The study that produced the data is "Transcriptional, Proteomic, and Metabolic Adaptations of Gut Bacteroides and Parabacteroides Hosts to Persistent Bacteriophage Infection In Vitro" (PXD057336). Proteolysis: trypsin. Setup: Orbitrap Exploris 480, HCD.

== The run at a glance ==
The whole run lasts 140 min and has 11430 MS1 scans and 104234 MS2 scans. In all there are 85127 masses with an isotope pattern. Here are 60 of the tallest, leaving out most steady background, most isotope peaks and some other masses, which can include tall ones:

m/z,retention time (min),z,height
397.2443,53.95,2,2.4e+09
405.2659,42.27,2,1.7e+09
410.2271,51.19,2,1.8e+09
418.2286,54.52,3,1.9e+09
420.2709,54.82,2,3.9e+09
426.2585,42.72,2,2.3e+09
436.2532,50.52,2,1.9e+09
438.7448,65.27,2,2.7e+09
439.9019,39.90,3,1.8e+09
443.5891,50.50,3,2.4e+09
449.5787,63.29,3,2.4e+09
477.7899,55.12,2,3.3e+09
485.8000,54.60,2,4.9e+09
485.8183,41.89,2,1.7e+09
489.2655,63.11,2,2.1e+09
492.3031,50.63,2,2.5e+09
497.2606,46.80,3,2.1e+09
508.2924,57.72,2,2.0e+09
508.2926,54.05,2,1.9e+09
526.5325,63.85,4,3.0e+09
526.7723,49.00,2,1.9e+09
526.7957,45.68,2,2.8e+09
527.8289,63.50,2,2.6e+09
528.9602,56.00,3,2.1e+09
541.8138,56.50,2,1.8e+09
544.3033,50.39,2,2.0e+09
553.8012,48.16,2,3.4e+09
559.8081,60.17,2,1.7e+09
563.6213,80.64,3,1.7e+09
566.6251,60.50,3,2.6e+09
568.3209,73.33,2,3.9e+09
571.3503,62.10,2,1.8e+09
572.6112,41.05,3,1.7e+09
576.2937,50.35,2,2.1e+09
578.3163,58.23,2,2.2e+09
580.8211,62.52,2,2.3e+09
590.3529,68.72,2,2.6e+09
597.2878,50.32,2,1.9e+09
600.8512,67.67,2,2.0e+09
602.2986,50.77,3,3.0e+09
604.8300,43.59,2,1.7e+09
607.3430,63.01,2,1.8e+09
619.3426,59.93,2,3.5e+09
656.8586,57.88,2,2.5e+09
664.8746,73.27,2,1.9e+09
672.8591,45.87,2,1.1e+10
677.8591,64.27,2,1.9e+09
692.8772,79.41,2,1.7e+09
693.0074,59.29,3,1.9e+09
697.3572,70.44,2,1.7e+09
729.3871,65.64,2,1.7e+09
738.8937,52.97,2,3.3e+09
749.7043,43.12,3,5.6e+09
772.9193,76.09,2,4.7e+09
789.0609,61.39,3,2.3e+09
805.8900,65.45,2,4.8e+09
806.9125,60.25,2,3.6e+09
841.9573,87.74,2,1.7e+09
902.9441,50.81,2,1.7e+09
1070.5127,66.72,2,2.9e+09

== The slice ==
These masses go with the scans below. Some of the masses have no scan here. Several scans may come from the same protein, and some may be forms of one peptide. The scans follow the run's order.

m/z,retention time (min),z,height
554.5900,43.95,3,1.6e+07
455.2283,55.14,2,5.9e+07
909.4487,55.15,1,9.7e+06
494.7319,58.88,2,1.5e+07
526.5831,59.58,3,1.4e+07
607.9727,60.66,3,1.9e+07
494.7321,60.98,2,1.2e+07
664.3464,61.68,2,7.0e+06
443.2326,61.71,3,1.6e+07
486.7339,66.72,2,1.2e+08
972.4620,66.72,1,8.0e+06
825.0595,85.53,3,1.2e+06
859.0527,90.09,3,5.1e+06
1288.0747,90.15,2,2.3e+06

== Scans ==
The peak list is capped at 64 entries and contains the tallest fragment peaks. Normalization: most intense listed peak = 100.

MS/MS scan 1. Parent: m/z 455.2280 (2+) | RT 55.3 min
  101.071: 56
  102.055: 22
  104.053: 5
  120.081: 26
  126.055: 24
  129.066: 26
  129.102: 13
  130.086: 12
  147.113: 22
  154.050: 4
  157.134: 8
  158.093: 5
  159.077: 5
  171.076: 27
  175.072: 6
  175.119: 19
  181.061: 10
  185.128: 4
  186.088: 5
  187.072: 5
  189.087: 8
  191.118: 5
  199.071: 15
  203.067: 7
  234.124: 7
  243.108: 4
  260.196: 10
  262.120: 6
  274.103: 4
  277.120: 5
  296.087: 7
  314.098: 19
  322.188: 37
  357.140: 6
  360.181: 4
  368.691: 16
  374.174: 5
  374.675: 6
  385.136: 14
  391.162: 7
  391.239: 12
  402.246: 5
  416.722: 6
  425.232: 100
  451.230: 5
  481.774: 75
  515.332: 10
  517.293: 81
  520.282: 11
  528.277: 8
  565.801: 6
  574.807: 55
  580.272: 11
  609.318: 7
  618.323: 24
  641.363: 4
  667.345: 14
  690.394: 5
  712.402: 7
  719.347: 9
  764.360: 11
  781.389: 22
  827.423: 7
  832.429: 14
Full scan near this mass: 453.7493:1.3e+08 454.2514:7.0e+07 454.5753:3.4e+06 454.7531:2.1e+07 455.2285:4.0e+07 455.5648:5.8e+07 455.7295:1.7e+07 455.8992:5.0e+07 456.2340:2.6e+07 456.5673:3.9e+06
Peak labels: 147.113 (y1 +K) | 260.196 (y2 +L) | 391.239 (y3 +M) | 520.282 (y4 +E) | 667.345 (y5 +F) | 781.389 (y6 +N) | 129.066 (b2 +GA) | 243.108 (b3 +N) | 129.102 (y1-H2O) | 130.086 (y1-NH3) | 764.360 (y6-NH3) | 101.071 (a2) | 374.174 (int EML) | 391.162 (int NFE) | 102.055 (imm E) | 104.053 (imm M) | 120.081 (imm F)
Putative IDs:
  GANFEMLK: 0.99
From: Pyruvate:ferredoxin (Flavodoxin) oxidoreductase (nifJ, A0AAQ0LLQ6, Bacteroides intestinalis)

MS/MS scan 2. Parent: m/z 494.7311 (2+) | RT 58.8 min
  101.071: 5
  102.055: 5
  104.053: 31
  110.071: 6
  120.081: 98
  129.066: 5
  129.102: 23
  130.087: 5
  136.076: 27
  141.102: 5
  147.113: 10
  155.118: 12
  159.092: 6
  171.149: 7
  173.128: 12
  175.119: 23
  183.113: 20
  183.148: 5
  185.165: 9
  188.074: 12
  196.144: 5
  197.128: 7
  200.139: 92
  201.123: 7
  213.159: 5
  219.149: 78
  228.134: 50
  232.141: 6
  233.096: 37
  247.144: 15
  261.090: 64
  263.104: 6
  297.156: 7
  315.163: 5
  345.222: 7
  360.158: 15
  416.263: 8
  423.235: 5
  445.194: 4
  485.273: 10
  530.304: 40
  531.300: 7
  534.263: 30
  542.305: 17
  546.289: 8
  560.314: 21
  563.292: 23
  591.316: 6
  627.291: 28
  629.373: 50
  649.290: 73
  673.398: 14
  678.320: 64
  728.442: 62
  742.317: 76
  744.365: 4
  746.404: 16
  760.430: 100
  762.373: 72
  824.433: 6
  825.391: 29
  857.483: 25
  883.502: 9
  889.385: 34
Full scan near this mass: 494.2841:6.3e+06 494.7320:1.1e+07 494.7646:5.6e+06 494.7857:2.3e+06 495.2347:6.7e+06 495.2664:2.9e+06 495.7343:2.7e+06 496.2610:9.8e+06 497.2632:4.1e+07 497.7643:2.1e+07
Peak labels: 175.119 (y1 +R) | 423.235 (y3 +TF) | 627.291 (y5 +GM(+15.99)) | 742.317 (y6 +D) | 889.385 (y7 +F) | 445.194 (y7^2) | 247.144 (b2 +VF) | 563.292 (y5-CH4SO) | 678.320 (y6-CH4SO) | 825.391 (y7-CH4SO) | 219.149 (a2) | 104.053 (imm M) | 120.081 (imm F)
Putative IDs:
  VFDGM(+15.99)TFR: 0.99
From: Pyruvate:ferredoxin (Flavodoxin) oxidoreductase (nifJ, A0AAQ0LLQ6, Bacteroides intestinalis)
Further peaks fit a co-eluting peptide: MEVVNALGR, charge 2, m/z 494.76; its peaks: 232.141 (y2) | 261.090 (b2) | 345.222 (y3) | 360.158 (b3) | 416.263 (y4) | 530.304 (y5) | 629.373 (y6) | 728.442 (y7) | 857.483 (y8)

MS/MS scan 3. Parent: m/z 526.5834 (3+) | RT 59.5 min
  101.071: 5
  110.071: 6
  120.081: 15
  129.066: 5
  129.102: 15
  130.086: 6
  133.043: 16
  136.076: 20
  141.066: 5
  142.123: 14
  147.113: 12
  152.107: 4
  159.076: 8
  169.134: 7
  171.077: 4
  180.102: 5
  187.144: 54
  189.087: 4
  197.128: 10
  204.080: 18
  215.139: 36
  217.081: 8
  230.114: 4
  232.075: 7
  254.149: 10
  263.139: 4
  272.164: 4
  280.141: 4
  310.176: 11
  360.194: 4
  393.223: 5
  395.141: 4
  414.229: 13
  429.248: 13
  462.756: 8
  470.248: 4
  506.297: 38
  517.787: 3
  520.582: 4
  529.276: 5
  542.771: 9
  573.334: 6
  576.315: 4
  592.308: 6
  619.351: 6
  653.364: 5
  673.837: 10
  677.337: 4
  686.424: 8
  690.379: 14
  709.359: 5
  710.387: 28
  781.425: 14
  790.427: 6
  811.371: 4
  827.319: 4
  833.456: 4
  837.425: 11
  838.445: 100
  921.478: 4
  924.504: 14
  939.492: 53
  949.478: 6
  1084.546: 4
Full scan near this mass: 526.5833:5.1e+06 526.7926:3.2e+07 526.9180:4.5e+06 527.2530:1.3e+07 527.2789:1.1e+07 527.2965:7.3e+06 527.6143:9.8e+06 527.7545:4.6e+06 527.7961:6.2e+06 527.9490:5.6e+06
Peak labels: 263.139 (y2 +PF) | 619.351 (y5 +SIR) | 414.229 (y7^2 +HA) | 924.504 (y8 +P) | 462.756 (y8^2) | 542.771 (y9^2 +C(+57.02)) | 592.308 (y10^2 +V) | 673.837 (y11^2 +Y) | 709.359 (y12^2 +A) | 232.075 (b2 +C(+57.02)A) | 395.141 (b3 +Y) | 133.043 (a1) | 204.080 (a2) | 520.582 (parent-H2O^3) | 110.071 (imm H) | 120.081 (imm F) | 136.076 (imm Y)
Putative IDs:
  C(+57.02)AYVC(+57.02)PHASIRPF: 0.98
From: Pyruvate:ferredoxin (Flavodoxin) oxidoreductase (nifJ, A0AAQ0LLQ6, Bacteroides intestinalis)

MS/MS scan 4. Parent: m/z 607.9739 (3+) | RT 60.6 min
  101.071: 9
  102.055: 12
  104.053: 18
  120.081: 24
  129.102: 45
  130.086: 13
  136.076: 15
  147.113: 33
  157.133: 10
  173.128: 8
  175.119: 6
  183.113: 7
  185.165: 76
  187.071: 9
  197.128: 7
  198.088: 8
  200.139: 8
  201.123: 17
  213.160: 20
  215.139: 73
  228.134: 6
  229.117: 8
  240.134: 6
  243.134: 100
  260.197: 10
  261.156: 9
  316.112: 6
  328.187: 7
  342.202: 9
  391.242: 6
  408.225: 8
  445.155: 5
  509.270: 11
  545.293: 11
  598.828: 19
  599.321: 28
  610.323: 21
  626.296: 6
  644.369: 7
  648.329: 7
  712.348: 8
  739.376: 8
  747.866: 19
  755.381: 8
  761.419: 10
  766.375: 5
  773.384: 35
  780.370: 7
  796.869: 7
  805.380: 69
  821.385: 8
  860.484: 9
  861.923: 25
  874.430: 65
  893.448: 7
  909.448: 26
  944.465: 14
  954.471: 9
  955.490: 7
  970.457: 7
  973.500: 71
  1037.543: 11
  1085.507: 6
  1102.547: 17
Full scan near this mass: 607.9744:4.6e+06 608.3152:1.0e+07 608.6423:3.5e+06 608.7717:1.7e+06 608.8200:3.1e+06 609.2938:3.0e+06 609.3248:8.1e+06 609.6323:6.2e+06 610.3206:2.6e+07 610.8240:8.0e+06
Relative to scan 1, the neutral mass is about 912.46 Da heavier. The peaks in common include that scan's y1, y2 and y3.
Peak labels: 147.113 (y1 +K) | 260.197 (y2 +L) | 391.242 (y3 +M) | 909.448 (y8) | 1037.543 (y9 +K) | 712.348 (y12^2 +EEQ) | 747.866 (y13^2 +A) | 805.380 (y14^2 +D) | 861.923 (y15^2 +L) | 213.160 (b2 +VL) | 328.187 (b3 +D) | 129.102 (y1-H2O) | 130.086 (y1-NH3) | 796.869 (y14-NH3^2) | 185.165 (a2) | 316.112 (int DAE) | 445.155 (int DAEE) | 101.071 (imm Q) | 102.055 (imm E) | 104.053 (imm M) | 120.081 (imm F)
Putative IDs:
  VLDAEEQKGANFEMLK: 0.99
From: Pyruvate:ferredoxin (Flavodoxin) oxidoreductase (nifJ, A0AAQ0LLQ6, Bacteroides intestinalis)

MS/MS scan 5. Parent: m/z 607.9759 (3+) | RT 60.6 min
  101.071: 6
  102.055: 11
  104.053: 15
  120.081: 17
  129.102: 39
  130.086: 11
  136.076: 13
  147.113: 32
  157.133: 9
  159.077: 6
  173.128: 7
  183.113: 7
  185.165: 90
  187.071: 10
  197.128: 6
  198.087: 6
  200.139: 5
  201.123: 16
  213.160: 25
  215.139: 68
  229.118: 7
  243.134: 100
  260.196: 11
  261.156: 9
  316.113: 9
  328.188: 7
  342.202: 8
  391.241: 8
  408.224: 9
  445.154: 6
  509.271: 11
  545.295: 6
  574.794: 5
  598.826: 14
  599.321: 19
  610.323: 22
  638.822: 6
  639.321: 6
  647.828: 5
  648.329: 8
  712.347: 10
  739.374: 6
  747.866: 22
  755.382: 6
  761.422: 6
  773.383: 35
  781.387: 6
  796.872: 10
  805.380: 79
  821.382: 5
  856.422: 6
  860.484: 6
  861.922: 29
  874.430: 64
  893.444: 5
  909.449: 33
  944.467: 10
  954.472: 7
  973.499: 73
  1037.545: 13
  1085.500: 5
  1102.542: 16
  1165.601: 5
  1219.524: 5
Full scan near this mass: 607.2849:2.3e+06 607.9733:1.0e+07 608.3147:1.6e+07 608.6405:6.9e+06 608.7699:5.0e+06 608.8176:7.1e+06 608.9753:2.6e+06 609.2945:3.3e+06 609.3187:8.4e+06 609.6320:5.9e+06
The same precursor as scan 4 and at about the same time. The peaks in common include that scan's y2, y3, y8, y9, y12^2, y13^2, y14^2 and y15^2.
Peak labels: 147.113 (y1 +K) | 260.196 (y2 +L) | 391.241 (y3 +M) | 781.387 (y6 +NFE) | 909.449 (y8 +GA) | 1037.545 (y9 +K) | 1165.601 (y10 +Q) | 647.828 (y11^2 +E) | 712.347 (y12^2 +E) | 747.866 (y13^2 +A) | 805.380 (y14^2 +D) | 861.922 (y15^2 +L) | 213.160 (b2 +VL) | 328.188 (b3 +D) | 129.102 (y1-H2O) | 130.086 (y1-NH3) | 574.794 (y10-NH3^2) | 638.822 (y11-H2O^2) | 796.872 (y14-NH3^2) | 185.165 (a2) | 316.113 (int DAE) | 445.154 (int DAEE) | 101.071 (imm Q) | 102.055 (imm E) | 104.053 (imm M) | 120.081 (imm F) | 639.321 (y11-H2O^2 isotope) | 648.329 (y11^2 isotope)
Putative IDs:
  VLDAEEQKGANFEMLK: 0.99
From: Pyruvate:ferredoxin (Flavodoxin) oxidoreductase (nifJ, A0AAQ0LLQ6, Bacteroides intestinalis)

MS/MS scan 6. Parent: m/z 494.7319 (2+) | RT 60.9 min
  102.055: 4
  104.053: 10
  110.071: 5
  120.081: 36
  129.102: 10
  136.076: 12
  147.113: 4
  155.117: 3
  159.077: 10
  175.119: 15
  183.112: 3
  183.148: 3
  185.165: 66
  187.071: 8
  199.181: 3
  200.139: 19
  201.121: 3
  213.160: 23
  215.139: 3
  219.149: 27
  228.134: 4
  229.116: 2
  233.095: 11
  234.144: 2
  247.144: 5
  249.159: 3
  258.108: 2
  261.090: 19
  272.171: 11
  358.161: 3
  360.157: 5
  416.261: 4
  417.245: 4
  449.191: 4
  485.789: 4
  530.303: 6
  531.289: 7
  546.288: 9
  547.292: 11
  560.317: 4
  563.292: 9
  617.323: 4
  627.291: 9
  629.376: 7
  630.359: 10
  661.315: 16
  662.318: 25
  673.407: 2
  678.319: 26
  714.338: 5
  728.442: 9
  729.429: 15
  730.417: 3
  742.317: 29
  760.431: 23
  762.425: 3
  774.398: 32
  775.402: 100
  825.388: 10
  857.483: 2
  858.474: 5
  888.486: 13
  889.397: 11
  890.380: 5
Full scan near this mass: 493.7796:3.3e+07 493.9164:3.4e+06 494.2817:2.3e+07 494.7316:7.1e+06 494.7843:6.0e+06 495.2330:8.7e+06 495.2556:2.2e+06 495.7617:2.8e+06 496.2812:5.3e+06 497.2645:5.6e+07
The same precursor as scan 2, but 2 min later. Shared peaks include that scan's b2, y1, y5 and y6.
Peak labels: 175.119 (y1 +R) | 627.291 (y5) | 742.317 (y6 +D) | 247.144 (b2 +VF) | 563.292 (y5-CH4SO) | 678.319 (y6-CH4SO) | 825.388 (y7-CH4SO) | 219.149 (a2) | 104.053 (imm M) | 120.081 (imm F)
Putative IDs:
  VFDGM(+15.99)TFR: 0.99
From: Pyruvate:ferredoxin (Flavodoxin) oxidoreductase (nifJ, A0AAQ0LLQ6, Bacteroides intestinalis)
Further peaks fit a co-eluting peptide: MEVVNALGR, charge 2, m/z 494.77; its peaks: 261.090 (b2) | 360.157 (b3) | 416.261 (y4) | 530.303 (y5) | 629.376 (y6) | 728.442 (y7) | 857.483 (y8)

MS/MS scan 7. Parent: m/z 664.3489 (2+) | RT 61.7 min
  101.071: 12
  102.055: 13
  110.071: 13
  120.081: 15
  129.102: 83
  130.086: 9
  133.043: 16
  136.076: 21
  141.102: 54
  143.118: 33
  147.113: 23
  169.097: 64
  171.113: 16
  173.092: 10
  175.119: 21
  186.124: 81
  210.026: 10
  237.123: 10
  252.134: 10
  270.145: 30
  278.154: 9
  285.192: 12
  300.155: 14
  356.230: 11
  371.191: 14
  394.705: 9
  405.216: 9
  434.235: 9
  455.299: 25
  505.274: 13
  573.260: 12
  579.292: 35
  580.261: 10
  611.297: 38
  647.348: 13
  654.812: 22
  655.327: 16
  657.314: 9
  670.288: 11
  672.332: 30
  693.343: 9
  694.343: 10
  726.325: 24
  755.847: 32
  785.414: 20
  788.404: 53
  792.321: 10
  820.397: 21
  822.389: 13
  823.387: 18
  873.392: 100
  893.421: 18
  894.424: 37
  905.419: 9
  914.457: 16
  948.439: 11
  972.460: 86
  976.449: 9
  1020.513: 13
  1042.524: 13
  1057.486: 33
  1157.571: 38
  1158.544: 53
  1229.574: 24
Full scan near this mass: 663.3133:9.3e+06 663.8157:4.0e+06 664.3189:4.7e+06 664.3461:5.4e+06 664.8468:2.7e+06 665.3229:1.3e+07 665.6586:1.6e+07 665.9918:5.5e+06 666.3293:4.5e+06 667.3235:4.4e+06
Peak labels: 175.119 (y1 +R) | 611.297 (y5) | 726.325 (y6 +D) | 873.392 (y7 +F) | 972.460 (y8 +V) | 1157.571 (y10 +GK) | 579.292 (y10^2) | 171.113 (b2 +AV) | 356.230 (b4 +GK) | 455.299 (b5 +V) | 143.118 (a2) | 285.192 (int VGK) | 120.081 (imm F)
Putative IDs:
  AVGKVFDGMTFR: 0.90
From: Pyruvate:ferredoxin (Flavodoxin) oxidoreductase (nifJ, A0AAQ0LLQ6, Bacteroides intestinalis)
Further peaks fit a co-eluting peptide: RTDAEVIEQC(+57.02)PWATTGR, charge 3, m/z 663.99; its peaks: 434.235 (y4) | 505.274 (y5) | 573.260 (b5) | 672.332 (b6) | 785.414 (b7) | 788.404 (y7) | 914.457 (b8) | 948.439 (y8) | 1042.524 (b9)

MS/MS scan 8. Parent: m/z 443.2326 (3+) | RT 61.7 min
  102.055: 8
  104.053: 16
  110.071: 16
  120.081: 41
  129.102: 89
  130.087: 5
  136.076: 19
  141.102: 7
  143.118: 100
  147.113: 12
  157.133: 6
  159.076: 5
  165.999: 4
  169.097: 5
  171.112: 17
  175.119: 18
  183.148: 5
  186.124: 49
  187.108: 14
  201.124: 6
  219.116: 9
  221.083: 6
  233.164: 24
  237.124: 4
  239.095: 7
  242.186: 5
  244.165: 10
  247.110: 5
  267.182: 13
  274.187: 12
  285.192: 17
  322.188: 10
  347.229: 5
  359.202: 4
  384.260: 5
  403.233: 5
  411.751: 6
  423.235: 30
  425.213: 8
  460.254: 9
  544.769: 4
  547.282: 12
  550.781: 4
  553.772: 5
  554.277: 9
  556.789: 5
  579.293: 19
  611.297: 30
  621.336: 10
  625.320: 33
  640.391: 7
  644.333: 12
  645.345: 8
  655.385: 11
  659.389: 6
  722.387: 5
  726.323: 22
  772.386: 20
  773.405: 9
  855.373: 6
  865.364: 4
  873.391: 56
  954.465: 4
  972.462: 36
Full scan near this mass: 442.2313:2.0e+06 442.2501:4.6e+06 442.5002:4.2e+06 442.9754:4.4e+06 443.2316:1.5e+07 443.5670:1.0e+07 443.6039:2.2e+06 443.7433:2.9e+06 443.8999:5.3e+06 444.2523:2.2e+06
Same neutral mass as scan 7, at another charge and at about the same time. Shared peaks include scan 7's b2, y1, y5, y6, y7, y8 and y10^2.
Peak labels: 175.119 (y1 +R) | 322.188 (y2 +F) | 423.235 (y3 +T) | 554.277 (y4 +M) | 611.297 (y5 +G) | 726.323 (y6 +D) | 873.391 (y7 +F) | 972.462 (y8 +V) | 550.781 (y9^2 +K) | 579.293 (y10^2 +G) | 171.112 (b2 +AV) | 359.202 (b7^2) | 143.118 (a2) | 186.124 (int GK) | 285.192 (int VGK) | 384.260 (int VGKV) | 104.053 (imm M) | 120.081 (imm F)
Putative IDs:
  AVGKVFDGMTFR: 0.99
From: Pyruvate:ferredoxin (Flavodoxin) oxidoreductase (nifJ, A0AAQ0LLQ6, Bacteroides intestinalis)

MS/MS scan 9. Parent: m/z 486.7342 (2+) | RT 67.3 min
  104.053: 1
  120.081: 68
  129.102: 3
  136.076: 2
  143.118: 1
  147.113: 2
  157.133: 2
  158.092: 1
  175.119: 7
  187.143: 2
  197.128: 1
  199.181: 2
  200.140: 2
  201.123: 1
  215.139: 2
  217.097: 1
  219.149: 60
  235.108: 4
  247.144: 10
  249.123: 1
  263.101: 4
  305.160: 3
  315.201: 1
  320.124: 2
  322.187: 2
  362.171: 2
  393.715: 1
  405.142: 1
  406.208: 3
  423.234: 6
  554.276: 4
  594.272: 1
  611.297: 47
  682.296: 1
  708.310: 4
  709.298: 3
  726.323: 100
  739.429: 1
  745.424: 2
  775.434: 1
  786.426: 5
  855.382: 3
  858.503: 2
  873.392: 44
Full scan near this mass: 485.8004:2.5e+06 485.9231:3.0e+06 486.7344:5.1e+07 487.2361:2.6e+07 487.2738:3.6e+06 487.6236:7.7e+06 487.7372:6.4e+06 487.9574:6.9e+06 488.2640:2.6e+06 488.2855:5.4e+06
Compared with scan 2, the neutral mass is about 15.99 Da lighter. Recurring here: scan 2's b2, y1 and y3. Shifted by that mass: scan 2's y5 to 611.297, y6 to 726.323, y7 to 873.392.
Peak labels: 175.119 (y1 +R) | 322.187 (y2 +F) | 423.234 (y3 +T) | 554.276 (y4 +M) | 611.297 (y5 +G) | 726.323 (y6 +D) | 873.392 (y7 +F) | 247.144 (b2 +VF) | 362.171 (b3 +D) | 158.092 (y1-NH3) | 305.160 (y2-NH3) | 406.208 (y3-NH3) | 594.272 (y5-NH3) | 708.310 (y6-H2O) | 709.298 (y6-NH3) | 855.382 (y7-H2O) | 219.149 (a2) | 235.108 (int FD-CO) | 249.123 (int TF) | 263.101 (int FD) | 320.124 (int FDG) | 405.142 (int DGMT) | 104.053 (imm M) | 120.081 (imm F)
Putative IDs:
  VFDGMTFR: 0.99
From: Pyruvate:ferredoxin (Flavodoxin) oxidoreductase (nifJ, A0AAQ0LLQ6, Bacteroides intestinalis)

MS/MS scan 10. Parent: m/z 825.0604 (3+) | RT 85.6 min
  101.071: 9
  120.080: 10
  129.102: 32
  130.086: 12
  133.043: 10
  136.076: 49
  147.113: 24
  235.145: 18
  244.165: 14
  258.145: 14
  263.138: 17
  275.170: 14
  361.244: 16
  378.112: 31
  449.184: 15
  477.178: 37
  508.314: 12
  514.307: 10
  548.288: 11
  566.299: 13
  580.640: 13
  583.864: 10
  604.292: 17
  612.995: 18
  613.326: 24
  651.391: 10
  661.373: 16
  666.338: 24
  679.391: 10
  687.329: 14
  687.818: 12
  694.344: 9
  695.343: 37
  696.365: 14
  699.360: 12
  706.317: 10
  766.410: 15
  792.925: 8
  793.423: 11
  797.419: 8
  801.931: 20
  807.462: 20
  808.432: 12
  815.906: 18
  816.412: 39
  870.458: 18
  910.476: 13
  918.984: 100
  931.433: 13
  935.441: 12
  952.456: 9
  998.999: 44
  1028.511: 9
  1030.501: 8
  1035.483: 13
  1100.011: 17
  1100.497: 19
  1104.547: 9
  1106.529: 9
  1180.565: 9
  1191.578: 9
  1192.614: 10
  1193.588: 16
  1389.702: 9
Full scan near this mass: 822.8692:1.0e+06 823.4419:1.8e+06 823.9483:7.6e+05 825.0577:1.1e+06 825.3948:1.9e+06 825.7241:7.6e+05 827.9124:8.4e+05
Peak labels: 147.113 (y1 +K) | 275.170 (y2 +Q) | 604.292 (y5 +AEE) | 766.410 (y13^2) | 801.931 (y14^2 +A) | 870.458 (y15^2 +H) | 918.984 (y16^2 +P) | 998.999 (y17^2 +C(+57.02)) | 699.360 (y18^3 +V) | 378.112 (b3 +C(+39.99)AY) | 477.178 (b4 +V) | 935.441 (b16^2) | 1035.483 (b18^2 +AE) | 1100.011 (b19^2 +E) | 129.102 (y1-H2O) | 130.086 (y1-NH3) | 258.145 (y2-NH3) | 792.925 (y14-H2O^2) | 910.476 (y16-NH3^2) | 449.184 (a4) | 235.145 (int YV-CO) | 263.138 (int YV) | 101.071 (imm Q) | 120.080 (imm F) | 133.043 (imm C(cam)) | 136.076 (imm Y) | 793.423 (y14-H2O^2 isotope)
Putative IDs:
  C(+39.99)AYVC(+57.02)PHASIRPFVLDAEEQK: 0.70
From: Pyruvate:ferredoxin (Flavodoxin) oxidoreductase (nifJ, A0AAQ0LLQ6, Bacteroides intestinalis), if the peptide is right

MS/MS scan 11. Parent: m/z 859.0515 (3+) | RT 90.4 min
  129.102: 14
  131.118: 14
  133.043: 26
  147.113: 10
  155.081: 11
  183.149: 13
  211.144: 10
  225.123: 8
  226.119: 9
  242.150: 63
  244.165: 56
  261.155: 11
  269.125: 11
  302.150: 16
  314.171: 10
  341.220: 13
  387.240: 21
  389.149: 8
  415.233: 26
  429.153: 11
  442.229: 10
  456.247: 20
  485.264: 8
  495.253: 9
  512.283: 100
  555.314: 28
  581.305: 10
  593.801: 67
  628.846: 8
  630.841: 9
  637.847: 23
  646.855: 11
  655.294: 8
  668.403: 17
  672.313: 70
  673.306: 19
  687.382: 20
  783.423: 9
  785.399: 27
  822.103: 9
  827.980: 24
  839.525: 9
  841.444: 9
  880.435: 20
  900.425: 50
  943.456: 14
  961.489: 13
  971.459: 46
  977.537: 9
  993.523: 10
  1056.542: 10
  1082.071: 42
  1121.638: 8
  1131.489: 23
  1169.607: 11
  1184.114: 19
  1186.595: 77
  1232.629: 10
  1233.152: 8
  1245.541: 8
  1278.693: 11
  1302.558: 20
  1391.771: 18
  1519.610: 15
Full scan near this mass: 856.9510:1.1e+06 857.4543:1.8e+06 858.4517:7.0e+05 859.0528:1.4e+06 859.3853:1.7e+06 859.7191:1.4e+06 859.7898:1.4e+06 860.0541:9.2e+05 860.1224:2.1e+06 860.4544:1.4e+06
Peak labels: 147.113 (y1 +K) | 244.165 (y2 +P) | 415.233 (y4 +GN) | 512.283 (y5 +P) | 672.313 (y6 +C(+57.02)) | 785.399 (y7 +I) | 900.425 (y8 +D) | 971.459 (y9 +A) | 1131.489 (y10 +C(+57.02)) | 1245.541 (y11 +N) | 1302.558 (y12 +G) | 1519.610 (y14 +GC(+57.02)) | 242.150 (b2 +IQ) | 341.220 (b3 +V) | 456.247 (b4 +D) | 555.314 (b5 +V) | 668.403 (b6 +L) | 783.423 (b7 +D) | 943.456 (b8 +C(+57.02)) | 1056.542 (b9 +L) | 129.102 (y1-H2O) | 495.253 (y5-NH3) | 655.294 (y6-NH3) | 225.123 (b2-NH3) | 155.081 (int PG) | 269.125 (int PGN) | 314.171 (int VDV) | 389.149 (int LDC(+57.02)) | 429.153 (int C(+57.02)PGN) | 442.229 (int QVDV) | 133.043 (imm C(cam))
Putative IDs:
  IQVDVLDC(+57.02)LGC(+57.02)GNC(+57.02)ADIC(+57.02)PGNPK: 0.99
From: Pyruvate:ferredoxin (Flavodoxin) oxidoreductase (nifJ, A0AAQ0LLQ6, Bacteroides intestinalis)

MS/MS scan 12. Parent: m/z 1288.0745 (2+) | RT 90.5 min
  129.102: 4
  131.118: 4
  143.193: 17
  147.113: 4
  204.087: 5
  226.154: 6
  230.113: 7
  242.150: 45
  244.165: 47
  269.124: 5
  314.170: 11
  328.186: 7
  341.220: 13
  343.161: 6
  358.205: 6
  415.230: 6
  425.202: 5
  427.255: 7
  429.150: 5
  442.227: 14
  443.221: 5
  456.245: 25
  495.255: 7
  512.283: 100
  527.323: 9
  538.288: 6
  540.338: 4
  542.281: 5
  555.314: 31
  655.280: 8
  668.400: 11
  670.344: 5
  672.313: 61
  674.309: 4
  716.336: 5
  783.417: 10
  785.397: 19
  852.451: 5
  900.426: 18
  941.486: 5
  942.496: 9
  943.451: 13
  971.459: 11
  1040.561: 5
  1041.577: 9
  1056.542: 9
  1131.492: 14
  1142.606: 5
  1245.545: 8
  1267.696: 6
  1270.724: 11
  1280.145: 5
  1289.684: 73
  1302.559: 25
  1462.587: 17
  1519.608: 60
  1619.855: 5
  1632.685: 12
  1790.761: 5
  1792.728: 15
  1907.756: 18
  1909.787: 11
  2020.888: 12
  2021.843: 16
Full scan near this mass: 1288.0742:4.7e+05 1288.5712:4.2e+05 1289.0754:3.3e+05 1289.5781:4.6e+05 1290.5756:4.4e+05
Same neutral mass as scan 11, in a different charge state and at about the same time. Shared peaks include scan 11's y6, y7, y8, y9, y10, y11, y12 and y14.
Peak labels: 147.113 (y1 +K) | 244.165 (y2 +P) | 358.205 (y3 +N) | 415.230 (y4 +G) | 512.283 (y5 +P) | 672.313 (y6 +C(+57.02)) | 785.397 (y7 +I) | 900.426 (y8 +D) | 971.459 (y9 +A) | 1131.492 (y10 +C(+57.02)) | 1245.545 (y11 +N) | 1302.559 (y12 +G) | 1462.587 (y13 +C(+57.02)) | 1519.608 (y14 +G) | 1632.685 (y15 +L) | 1792.728 (y16 +C(+57.02)) | 1907.756 (y17 +D) | 242.150 (b2 +IQ) | 341.220 (b3 +V) | 456.245 (b4 +D) | 555.314 (b5 +V) | 668.400 (b6 +L) | 783.417 (b7 +D) | 943.451 (b8 +C(+57.02)) | 1056.542 (b9 +L) | 1790.761 (b16) | 129.102 (y1-H2O) | 226.154 (y2-H2O) | 495.255 (y5-NH3) | 655.280 (y6-NH3) | 538.288 (b5-NH3) | 269.124 (int PGN) | 314.170 (int VDV) | 328.186 (int DVL) | 343.161 (int QVD) | 427.255 (int VDVL) | 442.227 (int QVDV)
Putative IDs:
  IQVDVLDC(+57.02)LGC(+57.02)GNC(+57.02)ADIC(+57.02)PGNPK: 0.99
From: Pyruvate:ferredoxin (Flavodoxin) oxidoreductase (nifJ, A0AAQ0LLQ6, Bacteroides intestinalis)

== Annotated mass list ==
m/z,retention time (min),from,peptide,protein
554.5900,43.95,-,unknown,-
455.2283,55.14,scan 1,GANFEMLK,nifJ
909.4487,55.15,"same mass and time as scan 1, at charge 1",GANFEMLK,nifJ
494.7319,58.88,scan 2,VFDGM(+15.99)TFR,nifJ
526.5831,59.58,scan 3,C(+57.02)AYVC(+57.02)PHASIRPF,nifJ
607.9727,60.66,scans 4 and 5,VLDAEEQKGANFEMLK,nifJ
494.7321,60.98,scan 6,VFDGM(+15.99)TFR,nifJ
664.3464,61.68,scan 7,AVGKVFDGMTFR,nifJ
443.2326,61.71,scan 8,AVGKVFDGMTFR,nifJ
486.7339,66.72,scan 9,VFDGMTFR,nifJ
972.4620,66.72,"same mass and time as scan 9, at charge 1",VFDGMTFR,nifJ
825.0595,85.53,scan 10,C(+39.99)AYVC(+57.02)PHASIRPFVLDAEEQK (uncertain),"nifJ, if the peptide is right"
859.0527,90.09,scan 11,IQVDVLDC(+57.02)LGC(+57.02)GNC(+57.02)ADIC(+57.02)PGNPK,nifJ
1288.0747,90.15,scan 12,IQVDVLDC(+57.02)LGC(+57.02)GNC(+57.02)ADIC(+57.02)PGNPK,nifJ

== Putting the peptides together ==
- Scans 1, 2, 3, 4, 5, 6, 7, 8, 9, 11 and 12: 6 peptides of Pyruvate:ferredoxin (Flavodoxin) oxidoreductase (nifJ, A0AAQ0LLQ6, Bacteroides intestinalis). These scans cover residues 696-759 of its 1185 residues. Scan 10 may belong here too.